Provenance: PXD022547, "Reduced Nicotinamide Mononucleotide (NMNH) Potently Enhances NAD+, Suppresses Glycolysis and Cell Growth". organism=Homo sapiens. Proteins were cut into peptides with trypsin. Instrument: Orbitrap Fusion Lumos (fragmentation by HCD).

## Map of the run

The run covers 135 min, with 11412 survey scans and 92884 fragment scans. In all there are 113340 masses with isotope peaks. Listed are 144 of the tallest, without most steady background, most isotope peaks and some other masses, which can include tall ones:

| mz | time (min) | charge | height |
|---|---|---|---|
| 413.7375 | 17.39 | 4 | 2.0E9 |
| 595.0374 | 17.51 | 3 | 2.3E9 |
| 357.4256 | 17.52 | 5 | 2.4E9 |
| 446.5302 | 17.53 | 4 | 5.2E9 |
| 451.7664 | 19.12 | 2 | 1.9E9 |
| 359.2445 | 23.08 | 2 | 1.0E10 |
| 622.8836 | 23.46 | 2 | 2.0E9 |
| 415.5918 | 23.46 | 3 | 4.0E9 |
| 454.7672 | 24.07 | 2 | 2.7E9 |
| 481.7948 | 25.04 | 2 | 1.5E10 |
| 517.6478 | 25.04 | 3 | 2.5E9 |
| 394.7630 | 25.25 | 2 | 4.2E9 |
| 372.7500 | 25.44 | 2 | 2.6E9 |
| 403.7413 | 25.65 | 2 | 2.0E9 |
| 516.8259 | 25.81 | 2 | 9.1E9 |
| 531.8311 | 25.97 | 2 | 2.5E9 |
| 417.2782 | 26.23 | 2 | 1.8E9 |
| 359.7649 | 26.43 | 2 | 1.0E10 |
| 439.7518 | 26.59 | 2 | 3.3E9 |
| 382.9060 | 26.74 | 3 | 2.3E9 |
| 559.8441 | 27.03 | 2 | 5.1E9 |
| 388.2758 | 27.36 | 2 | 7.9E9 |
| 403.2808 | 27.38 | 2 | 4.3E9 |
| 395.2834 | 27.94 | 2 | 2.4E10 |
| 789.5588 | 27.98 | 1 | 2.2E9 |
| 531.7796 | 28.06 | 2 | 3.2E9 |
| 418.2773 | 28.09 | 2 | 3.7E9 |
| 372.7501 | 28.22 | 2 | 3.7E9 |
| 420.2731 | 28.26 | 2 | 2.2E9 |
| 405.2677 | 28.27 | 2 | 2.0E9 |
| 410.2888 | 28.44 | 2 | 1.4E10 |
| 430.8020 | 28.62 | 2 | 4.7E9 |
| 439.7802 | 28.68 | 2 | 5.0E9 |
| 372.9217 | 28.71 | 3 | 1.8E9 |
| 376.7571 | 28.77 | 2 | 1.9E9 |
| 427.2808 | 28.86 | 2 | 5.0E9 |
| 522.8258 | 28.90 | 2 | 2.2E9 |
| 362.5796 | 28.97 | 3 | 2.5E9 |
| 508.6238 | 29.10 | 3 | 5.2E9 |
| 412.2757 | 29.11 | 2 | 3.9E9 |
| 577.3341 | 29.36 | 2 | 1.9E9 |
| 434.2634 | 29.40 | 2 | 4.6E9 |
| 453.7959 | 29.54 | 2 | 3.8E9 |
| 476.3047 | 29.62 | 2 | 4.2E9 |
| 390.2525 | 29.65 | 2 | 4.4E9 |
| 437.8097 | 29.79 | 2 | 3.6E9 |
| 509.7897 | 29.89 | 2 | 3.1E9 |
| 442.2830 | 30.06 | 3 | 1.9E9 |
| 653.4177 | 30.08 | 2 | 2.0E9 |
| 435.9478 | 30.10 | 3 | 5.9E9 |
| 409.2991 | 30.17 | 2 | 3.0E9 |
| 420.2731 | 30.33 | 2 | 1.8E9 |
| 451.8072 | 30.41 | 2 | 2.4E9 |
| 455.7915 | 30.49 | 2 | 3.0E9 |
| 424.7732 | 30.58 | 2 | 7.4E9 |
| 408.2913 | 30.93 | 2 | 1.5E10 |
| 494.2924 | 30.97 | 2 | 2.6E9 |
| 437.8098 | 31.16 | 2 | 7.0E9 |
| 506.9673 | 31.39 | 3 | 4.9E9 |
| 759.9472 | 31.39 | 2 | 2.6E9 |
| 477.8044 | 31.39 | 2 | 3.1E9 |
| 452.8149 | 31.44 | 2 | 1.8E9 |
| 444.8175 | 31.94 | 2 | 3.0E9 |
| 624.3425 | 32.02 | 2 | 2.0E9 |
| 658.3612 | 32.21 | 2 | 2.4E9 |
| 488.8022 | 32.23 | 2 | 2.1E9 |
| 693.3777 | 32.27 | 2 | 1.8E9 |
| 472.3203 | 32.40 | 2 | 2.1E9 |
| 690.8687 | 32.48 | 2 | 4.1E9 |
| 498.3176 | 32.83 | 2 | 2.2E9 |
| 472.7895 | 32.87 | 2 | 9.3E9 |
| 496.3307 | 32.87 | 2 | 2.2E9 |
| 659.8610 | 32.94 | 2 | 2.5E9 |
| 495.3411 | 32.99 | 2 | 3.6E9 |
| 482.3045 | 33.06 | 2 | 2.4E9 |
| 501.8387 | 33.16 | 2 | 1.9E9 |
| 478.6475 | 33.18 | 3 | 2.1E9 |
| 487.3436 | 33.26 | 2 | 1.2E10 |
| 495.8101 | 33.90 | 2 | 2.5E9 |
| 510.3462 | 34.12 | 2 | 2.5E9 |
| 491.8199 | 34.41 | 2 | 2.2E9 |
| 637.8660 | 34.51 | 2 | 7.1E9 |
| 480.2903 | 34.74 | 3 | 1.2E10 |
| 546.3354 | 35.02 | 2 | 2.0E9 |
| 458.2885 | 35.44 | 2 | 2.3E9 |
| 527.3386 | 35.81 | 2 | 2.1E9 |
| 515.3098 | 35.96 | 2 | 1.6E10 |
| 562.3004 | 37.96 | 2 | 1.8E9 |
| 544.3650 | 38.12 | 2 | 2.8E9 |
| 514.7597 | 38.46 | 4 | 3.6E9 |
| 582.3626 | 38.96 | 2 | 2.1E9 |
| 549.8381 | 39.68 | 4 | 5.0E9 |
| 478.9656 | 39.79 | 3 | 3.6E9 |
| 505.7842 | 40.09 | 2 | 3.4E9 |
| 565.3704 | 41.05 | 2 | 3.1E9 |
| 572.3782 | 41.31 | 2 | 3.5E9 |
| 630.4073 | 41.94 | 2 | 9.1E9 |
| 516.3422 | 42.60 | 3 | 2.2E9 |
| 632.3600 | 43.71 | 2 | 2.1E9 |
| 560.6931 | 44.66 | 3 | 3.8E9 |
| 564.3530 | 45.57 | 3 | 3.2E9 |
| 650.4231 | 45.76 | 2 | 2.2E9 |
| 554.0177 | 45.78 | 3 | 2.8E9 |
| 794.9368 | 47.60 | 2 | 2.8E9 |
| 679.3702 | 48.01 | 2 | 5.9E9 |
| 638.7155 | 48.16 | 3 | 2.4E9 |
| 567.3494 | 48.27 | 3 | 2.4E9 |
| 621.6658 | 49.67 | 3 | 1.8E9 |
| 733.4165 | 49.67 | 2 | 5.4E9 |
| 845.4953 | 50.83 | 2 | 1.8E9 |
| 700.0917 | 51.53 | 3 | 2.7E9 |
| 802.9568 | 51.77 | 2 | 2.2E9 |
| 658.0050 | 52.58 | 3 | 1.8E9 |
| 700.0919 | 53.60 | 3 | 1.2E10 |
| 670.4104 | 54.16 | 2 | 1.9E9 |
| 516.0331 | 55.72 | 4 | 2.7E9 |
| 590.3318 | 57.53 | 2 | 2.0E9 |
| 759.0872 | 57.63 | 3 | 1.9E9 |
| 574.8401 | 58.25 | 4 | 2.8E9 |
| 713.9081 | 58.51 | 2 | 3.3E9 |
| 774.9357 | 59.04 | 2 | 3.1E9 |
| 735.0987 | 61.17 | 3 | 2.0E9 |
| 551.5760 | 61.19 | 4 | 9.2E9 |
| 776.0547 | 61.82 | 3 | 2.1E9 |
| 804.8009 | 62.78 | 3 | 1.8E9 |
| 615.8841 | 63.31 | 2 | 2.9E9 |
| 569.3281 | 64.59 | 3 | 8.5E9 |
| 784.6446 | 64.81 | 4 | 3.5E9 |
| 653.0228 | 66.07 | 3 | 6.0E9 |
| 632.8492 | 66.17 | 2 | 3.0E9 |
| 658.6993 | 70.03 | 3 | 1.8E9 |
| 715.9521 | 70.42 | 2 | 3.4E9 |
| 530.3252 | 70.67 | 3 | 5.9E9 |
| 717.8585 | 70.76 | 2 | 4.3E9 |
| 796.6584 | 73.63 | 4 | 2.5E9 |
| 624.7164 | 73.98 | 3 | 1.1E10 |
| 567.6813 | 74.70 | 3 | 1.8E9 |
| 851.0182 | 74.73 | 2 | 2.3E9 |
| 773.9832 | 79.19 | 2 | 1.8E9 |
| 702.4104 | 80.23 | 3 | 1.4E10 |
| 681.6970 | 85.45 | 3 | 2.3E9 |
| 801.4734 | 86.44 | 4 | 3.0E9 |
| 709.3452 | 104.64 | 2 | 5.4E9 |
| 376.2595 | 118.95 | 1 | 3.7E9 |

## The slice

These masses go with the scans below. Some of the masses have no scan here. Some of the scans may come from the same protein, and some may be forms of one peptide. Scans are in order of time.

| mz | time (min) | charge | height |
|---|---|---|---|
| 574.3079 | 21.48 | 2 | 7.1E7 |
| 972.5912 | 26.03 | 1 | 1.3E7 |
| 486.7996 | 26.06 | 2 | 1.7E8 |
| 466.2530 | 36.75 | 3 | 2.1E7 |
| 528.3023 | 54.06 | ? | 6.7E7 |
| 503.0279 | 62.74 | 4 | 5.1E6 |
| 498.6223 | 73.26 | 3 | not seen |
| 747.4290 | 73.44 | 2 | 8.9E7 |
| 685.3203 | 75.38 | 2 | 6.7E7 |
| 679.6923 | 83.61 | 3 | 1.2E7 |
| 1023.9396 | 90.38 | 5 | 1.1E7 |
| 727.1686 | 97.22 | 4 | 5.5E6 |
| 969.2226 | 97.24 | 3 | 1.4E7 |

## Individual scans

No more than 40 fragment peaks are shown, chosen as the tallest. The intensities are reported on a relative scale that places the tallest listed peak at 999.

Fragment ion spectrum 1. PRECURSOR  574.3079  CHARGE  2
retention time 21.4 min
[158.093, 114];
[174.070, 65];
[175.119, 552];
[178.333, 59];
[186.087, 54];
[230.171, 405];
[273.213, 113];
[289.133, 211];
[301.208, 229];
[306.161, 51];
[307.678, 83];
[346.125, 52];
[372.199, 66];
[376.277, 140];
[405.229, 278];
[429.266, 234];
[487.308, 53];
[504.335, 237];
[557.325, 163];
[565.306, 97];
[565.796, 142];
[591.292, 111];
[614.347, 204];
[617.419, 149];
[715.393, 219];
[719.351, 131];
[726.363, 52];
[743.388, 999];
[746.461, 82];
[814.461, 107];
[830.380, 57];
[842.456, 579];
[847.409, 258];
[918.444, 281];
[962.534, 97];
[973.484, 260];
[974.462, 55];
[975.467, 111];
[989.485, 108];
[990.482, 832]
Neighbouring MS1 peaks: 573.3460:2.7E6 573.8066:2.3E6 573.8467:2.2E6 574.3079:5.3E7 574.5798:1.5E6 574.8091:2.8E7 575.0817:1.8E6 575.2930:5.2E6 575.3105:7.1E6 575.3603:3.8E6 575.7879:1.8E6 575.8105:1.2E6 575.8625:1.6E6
Peak identities:
* 175.119 = y1
* 306.161 = y2
* 405.229 = y3
* 591.292 = y5
* 719.351 = y6
* 847.409 = y7
* 301.208 = b1
* 429.266 = b2
* 557.325 = b3
* 614.347 = b4
* 743.388 = b5
* 842.456 = b6
* 158.093 = y1-NH3
* 289.133 = y2-NH3
* 830.380 = y7-NH3
* 726.363 = b5-NH3
* 273.213 = a1
* 715.393 = a5
* 814.461 = a6
* 565.306 = precursor-H2O^2
* 565.796 = precursor-NH3^2
* 186.087 = internal QG
* 230.171 = whole tag
Match: [TMT6plex]-AQQGEVMR
Assignment confidence: confident, 99%
Source protein: Exportin-5 (XPO5, Q9HAV4)

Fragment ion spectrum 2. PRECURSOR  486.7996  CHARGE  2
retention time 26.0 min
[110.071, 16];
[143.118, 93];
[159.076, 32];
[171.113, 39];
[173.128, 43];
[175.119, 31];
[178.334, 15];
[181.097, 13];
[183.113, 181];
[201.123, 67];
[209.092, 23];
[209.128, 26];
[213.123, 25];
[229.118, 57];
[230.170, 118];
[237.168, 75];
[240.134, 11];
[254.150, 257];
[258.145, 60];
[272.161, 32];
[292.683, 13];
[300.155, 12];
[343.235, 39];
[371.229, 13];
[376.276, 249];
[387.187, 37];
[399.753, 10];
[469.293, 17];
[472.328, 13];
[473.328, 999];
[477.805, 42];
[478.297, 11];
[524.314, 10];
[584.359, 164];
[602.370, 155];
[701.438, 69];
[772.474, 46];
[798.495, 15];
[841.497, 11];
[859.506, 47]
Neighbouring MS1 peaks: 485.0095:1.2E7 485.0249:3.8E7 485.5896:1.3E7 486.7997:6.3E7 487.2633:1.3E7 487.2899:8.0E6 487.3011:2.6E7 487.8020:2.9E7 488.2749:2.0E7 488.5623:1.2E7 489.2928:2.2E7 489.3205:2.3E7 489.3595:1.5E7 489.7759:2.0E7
Peak identities:
* 376.276 = y1
* 473.328 = y2
* 602.370 = y3
* 701.438 = y4
* 772.474 = y5
* 859.506 = y6
* 201.123 = b2
* 272.161 = b3
* 371.229 = b4
* 584.359 = y3-H2O
* 841.497 = y6-H2O
* 183.113 = b2-H2O
* 254.150 = b3-H2O
* 173.128 = a2
* 343.235 = a4
* 143.118 = internal AV-CO
* 159.076 = internal SA
* 171.113 = internal AV
* 229.118 = internal VE
* 240.134 = internal SAV-H2O
* 258.145 = internal SAV
* 300.155 = internal AVE
* 387.187 = internal SAVE
* 230.170 = whole tag
Match: ISAVEPK[TMT6plex]
Assignment confidence: confident, 99%
Source protein: LIM domain only protein 7 (LMO7, Q8WWI1)

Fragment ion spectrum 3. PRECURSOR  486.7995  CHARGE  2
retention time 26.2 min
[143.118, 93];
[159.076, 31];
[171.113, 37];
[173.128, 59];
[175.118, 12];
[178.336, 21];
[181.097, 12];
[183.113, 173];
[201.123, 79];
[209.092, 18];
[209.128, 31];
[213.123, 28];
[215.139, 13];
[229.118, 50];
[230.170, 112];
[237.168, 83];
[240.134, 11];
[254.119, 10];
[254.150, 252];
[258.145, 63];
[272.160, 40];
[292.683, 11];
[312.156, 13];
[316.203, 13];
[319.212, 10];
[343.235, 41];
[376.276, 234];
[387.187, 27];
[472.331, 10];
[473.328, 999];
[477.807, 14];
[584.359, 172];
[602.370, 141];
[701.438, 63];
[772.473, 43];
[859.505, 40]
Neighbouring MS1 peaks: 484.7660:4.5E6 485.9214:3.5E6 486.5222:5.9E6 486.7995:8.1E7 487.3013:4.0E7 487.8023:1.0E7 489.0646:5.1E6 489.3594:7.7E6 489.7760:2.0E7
The same precursor as scan 2 and at about the same time. The peaks in common include that scan's b2, b3, y1, y2, y3, y4, y5 and y6.
Peak identities:
* 376.276 = y1
* 473.328 = y2
* 602.370 = y3
* 701.438 = y4
* 772.473 = y5
* 859.505 = y6
* 201.123 = b2
* 272.160 = b3
* 584.359 = y3-H2O
* 183.113 = b2-H2O
* 254.150 = b3-H2O
* 173.128 = a2
* 143.118 = internal AV-CO
* 159.076 = internal SA
* 171.113 = internal AV
* 229.118 = internal VE
* 240.134 = internal SAV-H2O
* 258.145 = internal SAV
* 387.187 = internal SAVE
* 230.170 = whole tag
Match: ISAVEPK[TMT6plex]
Assignment confidence: confident, 99%
Source protein: LIM domain only protein 7 (LMO7, Q8WWI1)

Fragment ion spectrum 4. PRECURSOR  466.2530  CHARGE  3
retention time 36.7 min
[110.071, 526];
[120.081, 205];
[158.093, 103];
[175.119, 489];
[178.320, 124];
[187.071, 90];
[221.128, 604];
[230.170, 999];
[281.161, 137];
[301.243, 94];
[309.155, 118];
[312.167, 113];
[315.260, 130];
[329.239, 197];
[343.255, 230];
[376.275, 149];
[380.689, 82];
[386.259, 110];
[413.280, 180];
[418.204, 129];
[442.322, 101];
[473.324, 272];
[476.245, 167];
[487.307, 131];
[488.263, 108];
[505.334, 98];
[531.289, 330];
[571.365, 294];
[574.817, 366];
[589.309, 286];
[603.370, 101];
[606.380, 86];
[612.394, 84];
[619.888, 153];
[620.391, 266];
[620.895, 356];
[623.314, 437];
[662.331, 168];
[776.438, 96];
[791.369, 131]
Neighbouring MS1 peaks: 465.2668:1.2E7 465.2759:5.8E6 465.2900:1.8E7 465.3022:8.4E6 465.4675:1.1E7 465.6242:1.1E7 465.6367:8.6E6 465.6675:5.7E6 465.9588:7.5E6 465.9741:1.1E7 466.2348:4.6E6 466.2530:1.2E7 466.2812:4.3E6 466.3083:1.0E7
Peak identities:
* 175.119 = y1
* 418.204 = y3
* 531.289 = y4
* 662.331 = y5
* 791.369 = y6
* 574.817 = y7^2
* 606.380 = b3
* 158.093 = y1-NH3
* 221.128 = a2
* 120.081 = Imm-F
* 230.170 = whole tag
Match: TFK[TMT6plex]EMLQDR
Assignment confidence: confident, 99%
Source protein: LIM domain only protein 7 (LMO7, Q8WWI1)

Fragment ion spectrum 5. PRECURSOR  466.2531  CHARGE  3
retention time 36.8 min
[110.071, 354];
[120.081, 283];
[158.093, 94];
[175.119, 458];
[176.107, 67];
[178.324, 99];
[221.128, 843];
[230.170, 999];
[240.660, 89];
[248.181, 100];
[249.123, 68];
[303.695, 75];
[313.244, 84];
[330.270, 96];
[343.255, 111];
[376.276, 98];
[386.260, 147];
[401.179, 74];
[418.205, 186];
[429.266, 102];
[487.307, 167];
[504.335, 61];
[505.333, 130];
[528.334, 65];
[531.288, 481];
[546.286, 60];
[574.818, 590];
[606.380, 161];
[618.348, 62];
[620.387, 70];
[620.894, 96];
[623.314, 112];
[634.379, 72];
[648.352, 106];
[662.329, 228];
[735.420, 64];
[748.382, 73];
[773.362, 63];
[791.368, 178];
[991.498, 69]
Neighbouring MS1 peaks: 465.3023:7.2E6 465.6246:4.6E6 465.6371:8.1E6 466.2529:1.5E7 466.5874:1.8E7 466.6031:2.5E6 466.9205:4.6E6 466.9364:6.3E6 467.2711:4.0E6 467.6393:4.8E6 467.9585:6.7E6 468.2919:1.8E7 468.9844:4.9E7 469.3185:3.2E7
Same precursor as scan 4 and at about the same time. Recurring here: that scan's b3, y1, y3, y4, y5, y6 and y7^2.
Peak identities:
* 175.119 = y1
* 418.205 = y3
* 531.288 = y4
* 662.329 = y5
* 791.368 = y6
* 574.818 = y7^2
* 648.352 = y8^2
* 249.123 = b2
* 606.380 = b3
* 303.695 = b3^2
* 735.420 = b4
* 158.093 = y1-NH3
* 401.179 = y3-NH3
* 773.362 = y6-H2O
* 221.128 = a2
* 487.307 = internal K[TMT6plex]E
* 505.333 = internal FK[TMT6plex]
* 618.348 = internal K[TMT6plex]EM
* 634.379 = internal FK[TMT6plex]E
* 120.081 = Imm-F
* 230.170 = whole tag
Match: TFK[TMT6plex]EMLQDR
Assignment confidence: confident, 99%
Source protein: LIM domain only protein 7 (LMO7, Q8WWI1)

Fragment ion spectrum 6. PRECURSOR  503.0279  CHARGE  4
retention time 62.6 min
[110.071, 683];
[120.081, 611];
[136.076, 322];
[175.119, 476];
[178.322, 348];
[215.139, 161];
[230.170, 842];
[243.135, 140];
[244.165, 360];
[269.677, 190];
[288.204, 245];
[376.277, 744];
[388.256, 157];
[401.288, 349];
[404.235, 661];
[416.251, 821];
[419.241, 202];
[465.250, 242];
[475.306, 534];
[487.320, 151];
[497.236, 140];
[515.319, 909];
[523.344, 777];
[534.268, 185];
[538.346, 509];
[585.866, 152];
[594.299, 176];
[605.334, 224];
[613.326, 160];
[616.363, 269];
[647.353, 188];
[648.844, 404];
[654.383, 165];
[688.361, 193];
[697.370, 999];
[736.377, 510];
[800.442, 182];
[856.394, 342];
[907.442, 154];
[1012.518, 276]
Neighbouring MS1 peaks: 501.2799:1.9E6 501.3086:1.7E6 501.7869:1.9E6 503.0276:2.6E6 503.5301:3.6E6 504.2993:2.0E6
Peak identities:
* 175.119 = y1
* 288.204 = y2
* 401.288 = y3
* 538.346 = y4
* 269.677 = y4^2
* 800.442 = y6
* 1012.518 = y8
* 613.326 = y10^2
* 648.844 = y11^2
* 697.370 = y12^2
* 465.250 = y12^3
* 416.251 = b1
* 515.319 = b2
* 616.363 = b3
* 605.334 = b9^2
* 736.377 = b11^2
* 688.361 = y12-H2O^2
* 388.256 = a1
* 487.320 = a2
* 594.299 = internal PAGRPD
* 110.071 = Imm-H
* 120.081 = Imm-F
* 230.170 = whole tag
Match: [TMT6plex]-WVTPAGRPDFDHLLR
Assignment confidence: confident, 99%
Source protein: 2-oxoglutarate and iron-dependent oxygenase JMJD4 (JMJD4, Q9H9V9)

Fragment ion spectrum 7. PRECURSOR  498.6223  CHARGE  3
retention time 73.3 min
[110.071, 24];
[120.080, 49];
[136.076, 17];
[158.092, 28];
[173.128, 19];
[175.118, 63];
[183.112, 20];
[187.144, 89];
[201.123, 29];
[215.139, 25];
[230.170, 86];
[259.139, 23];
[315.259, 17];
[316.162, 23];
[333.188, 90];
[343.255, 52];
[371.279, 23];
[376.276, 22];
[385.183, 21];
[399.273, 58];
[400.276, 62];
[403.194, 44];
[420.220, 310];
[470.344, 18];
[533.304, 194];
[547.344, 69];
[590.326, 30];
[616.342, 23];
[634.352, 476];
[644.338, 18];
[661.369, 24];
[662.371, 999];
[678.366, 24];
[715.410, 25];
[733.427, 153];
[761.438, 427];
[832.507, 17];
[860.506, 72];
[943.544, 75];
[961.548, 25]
Peak identities:
* 175.118 = y1
* 333.188 = y3
* 420.220 = y4
* 533.304 = y5
* 634.352 = y6
* 733.427 = y7
* 343.255 = b1
* 400.276 = b2
* 547.344 = b3
* 662.371 = b4
* 761.438 = b5
* 860.506 = b6
* 961.548 = b7
* 158.092 = y1-NH3
* 259.139 = y2-NH3
* 316.162 = y3-NH3
* 403.194 = y4-NH3
* 616.342 = y6-H2O
* 715.410 = y7-H2O
* 943.544 = b7-H2O
* 315.259 = a1
* 173.128 = internal VT-CO
* 183.112 = internal VT-H2O
* 187.144 = internal TL-CO
* 201.123 = internal VT
* 215.139 = internal TL
* 120.080 = Imm-F
* 230.170 = whole tag
Match: [TMT6plex]-IGFDVVTLSGTR
Assignment confidence: confident, 99%
Source protein: Cancer-related nucleoside-triphosphatase (NTPCR, Q9BSD7)

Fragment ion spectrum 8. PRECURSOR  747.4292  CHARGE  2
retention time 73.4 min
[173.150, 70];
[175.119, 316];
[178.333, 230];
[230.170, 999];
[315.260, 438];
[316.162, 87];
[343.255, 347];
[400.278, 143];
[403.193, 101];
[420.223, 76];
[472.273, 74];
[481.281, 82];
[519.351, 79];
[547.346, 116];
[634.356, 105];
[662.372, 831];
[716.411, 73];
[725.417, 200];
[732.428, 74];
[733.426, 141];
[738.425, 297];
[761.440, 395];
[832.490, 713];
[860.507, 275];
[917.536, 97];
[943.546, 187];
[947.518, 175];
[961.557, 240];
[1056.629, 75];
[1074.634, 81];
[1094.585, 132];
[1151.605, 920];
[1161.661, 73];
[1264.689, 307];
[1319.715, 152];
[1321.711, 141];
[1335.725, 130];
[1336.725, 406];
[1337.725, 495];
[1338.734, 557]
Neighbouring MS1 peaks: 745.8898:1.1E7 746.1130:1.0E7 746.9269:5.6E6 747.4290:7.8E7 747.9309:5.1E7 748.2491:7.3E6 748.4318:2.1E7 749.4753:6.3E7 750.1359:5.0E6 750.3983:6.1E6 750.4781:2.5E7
Same neutral mass as scan 7, at another charge and at about the same time. The peaks in common include scan 7's b4, b5, b6, b7, y1, y4, y6 and y7.
Peak identities:
* 175.119 = y1
* 420.223 = y4
* 634.356 = y6
* 733.426 = y7
* 832.490 = y8
* 947.518 = y9
* 1094.585 = y10
* 1151.605 = y11
* 343.255 = b1
* 400.278 = b2
* 547.346 = b3
* 662.372 = b4
* 761.440 = b5
* 860.507 = b6
* 961.557 = b7
* 1074.634 = b8
* 1161.661 = b9
* 316.162 = y3-NH3
* 403.193 = y4-NH3
* 943.546 = b7-H2O
* 1056.629 = b8-H2O
* 315.260 = a1
* 519.351 = a3
* 738.425 = precursor-H2O^2
* 230.170 = whole tag
Match: [TMT6plex]-IGFDVVTLSGTR
Assignment confidence: confident, 99%
Source protein: Cancer-related nucleoside-triphosphatase (NTPCR, Q9BSD7)

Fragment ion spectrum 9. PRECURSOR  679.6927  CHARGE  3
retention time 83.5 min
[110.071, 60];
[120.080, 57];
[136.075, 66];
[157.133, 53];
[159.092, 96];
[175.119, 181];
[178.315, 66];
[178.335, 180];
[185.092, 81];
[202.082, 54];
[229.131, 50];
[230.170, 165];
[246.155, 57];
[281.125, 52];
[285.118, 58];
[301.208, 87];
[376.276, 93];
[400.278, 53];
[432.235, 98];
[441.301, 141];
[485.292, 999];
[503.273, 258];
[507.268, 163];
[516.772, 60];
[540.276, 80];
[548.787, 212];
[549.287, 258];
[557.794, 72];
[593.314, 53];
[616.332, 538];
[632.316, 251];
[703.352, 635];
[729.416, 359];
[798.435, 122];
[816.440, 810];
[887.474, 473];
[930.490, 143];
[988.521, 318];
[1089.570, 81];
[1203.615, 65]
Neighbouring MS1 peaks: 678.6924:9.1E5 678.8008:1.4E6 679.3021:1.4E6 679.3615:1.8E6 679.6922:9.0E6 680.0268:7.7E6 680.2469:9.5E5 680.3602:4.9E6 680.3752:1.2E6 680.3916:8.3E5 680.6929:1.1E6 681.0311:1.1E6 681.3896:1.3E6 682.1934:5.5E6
Peak identities: none
Match: unassigned

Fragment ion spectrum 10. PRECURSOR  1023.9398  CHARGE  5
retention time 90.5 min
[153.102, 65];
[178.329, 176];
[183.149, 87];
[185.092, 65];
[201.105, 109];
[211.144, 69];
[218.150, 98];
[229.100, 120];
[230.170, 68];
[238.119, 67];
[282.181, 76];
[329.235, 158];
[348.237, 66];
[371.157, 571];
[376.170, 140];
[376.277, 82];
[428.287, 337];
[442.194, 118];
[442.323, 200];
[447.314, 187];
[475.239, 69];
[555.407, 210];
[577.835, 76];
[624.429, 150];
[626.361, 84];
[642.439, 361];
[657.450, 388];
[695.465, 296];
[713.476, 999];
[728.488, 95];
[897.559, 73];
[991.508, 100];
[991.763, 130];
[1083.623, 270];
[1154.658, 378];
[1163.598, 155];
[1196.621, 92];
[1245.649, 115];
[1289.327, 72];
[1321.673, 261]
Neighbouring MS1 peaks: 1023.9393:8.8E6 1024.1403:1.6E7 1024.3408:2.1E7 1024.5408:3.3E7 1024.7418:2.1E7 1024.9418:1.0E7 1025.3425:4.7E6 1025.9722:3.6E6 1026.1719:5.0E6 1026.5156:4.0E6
Peak identities: none
Match: no peptide assigned

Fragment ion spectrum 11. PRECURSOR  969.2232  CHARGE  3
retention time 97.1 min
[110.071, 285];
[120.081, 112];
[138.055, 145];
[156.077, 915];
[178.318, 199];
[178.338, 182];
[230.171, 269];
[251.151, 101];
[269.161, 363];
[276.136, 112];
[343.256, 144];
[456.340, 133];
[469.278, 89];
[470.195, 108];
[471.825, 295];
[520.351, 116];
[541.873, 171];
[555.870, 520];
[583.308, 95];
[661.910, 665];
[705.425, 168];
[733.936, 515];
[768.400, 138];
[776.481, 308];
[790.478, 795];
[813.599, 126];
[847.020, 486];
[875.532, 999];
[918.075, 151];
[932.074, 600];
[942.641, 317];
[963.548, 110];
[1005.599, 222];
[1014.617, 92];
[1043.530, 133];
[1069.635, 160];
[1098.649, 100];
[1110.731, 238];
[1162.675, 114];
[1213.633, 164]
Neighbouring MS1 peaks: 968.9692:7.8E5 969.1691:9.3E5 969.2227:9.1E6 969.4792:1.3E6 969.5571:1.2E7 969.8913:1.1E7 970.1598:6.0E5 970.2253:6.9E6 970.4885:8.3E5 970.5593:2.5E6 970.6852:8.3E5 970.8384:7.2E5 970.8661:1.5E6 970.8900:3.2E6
Peak identities:
* 156.077 = y1
* 269.161 = y2
* 469.278 = y4
* 768.400 = y7
* 1043.530 = y9
* 1213.633 = y11
* 343.256 = b1
* 456.340 = b2
* 813.599 = b3
* 942.641 = b4
* 471.825 = b4^2
* 520.351 = b5^2
* 1110.731 = b6
* 555.870 = b6^2
* 661.910 = b8^2
* 705.425 = b9^2
* 733.936 = b10^2
* 790.478 = b11^2
* 847.020 = b12^2
* 875.532 = b13^2
* 932.074 = b14^2
* 1069.635 = b16^2
* 251.151 = y2-H2O
* 963.548 = precursor-NH3^3
* 276.136 = internal FQ
* 583.308 = internal PDSGLL
* 110.071 = Imm-H
* 120.081 = Imm-F
* 230.171 = whole tag
Match: [TMT6plex]-LIK[TMT6plex]EPAPDSGLLGLFQGQNSLLH
Assignment confidence: confident, 99%
Source protein: Isochorismatase domain-containing protein 2 (ISOC2, Q96AB3)

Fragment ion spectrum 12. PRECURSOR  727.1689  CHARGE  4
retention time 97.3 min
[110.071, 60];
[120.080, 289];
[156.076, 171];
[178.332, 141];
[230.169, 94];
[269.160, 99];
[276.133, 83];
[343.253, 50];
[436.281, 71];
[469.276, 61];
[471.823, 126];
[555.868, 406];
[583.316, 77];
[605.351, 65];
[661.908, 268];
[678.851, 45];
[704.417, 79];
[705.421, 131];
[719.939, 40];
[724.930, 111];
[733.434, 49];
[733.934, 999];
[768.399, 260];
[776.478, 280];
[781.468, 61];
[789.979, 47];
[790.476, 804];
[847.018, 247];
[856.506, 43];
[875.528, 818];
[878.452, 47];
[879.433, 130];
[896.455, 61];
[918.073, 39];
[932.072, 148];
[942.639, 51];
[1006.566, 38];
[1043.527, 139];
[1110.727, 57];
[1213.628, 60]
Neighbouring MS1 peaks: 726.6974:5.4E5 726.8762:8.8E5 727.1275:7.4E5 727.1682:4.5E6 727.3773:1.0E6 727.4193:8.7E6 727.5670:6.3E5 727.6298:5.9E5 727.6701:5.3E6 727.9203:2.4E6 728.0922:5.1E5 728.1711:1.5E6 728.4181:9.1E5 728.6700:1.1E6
Same neutral mass as scan 11, in a different charge state and at about the same time. The peaks in common include that scan's b13^2, b14^2, y1, y2, y4, y7, y9 and y11.
Peak identities:
* 156.076 = y1
* 269.160 = y2
* 469.276 = y4
* 583.316 = y5
* 768.399 = y7
* 896.455 = y8
* 1043.527 = y9
* 1213.628 = y11
* 343.253 = b1
* 942.639 = b4
* 471.823 = b4^2
* 1110.727 = b6
* 555.868 = b6^2
* 661.908 = b8^2
* 705.421 = b9^2
* 733.934 = b10^2
* 790.476 = b11^2
* 847.018 = b12^2
* 875.528 = b13^2
* 932.072 = b14^2
* 878.452 = y8-H2O
* 879.433 = y8-NH3
* 724.930 = b10-H2O^2
* 781.468 = b11-H2O^2
* 276.133 = internal FQ
* 110.071 = Imm-H
* 120.080 = Imm-F
* 230.169 = whole tag
Match: [TMT6plex]-LIK[TMT6plex]EPAPDSGLLGLFQGQNSLLH
Assignment confidence: confident, 99%
Source protein: Isochorismatase domain-containing protein 2 (ISOC2, Q96AB3)

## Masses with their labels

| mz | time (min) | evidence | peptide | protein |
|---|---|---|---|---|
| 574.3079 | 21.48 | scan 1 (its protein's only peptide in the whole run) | [TMT6plex]-AQQGEVMR | XPO5 (rests on one peptide) |
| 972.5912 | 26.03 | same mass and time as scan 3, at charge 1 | ISAVEPK[TMT6plex] | LMO7 |
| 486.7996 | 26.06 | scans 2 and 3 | ISAVEPK[TMT6plex] | LMO7 |
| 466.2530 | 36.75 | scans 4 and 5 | TFK[TMT6plex]EMLQDR | LMO7 |
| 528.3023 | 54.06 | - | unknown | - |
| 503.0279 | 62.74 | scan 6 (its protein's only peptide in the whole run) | [TMT6plex]-WVTPAGRPDFDHLLR | JMJD4 (rests on one peptide) |
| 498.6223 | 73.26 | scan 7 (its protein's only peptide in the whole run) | [TMT6plex]-IGFDVVTLSGTR | NTPCR (rests on one peptide) |
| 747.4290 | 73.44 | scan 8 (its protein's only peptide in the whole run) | [TMT6plex]-IGFDVVTLSGTR | NTPCR (rests on one peptide) |
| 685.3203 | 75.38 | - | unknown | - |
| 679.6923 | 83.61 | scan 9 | unknown | - |
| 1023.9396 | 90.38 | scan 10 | unknown | - |
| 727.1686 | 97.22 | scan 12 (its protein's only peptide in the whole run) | [TMT6plex]-LIK[TMT6plex]EPAPDSGLLGLFQGQNSLLH | ISOC2 (rests on one peptide) |
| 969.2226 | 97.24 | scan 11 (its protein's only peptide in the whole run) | [TMT6plex]-LIK[TMT6plex]EPAPDSGLLGLFQGQNSLLH | ISOC2 (rests on one peptide) |

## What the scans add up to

- Scans 2, 3, 4 and 5: 2 peptides of LIM domain only protein 7 (LMO7, Q8WWI1). These scans cover residues 299-305 and 780-788 of its 1683 residues.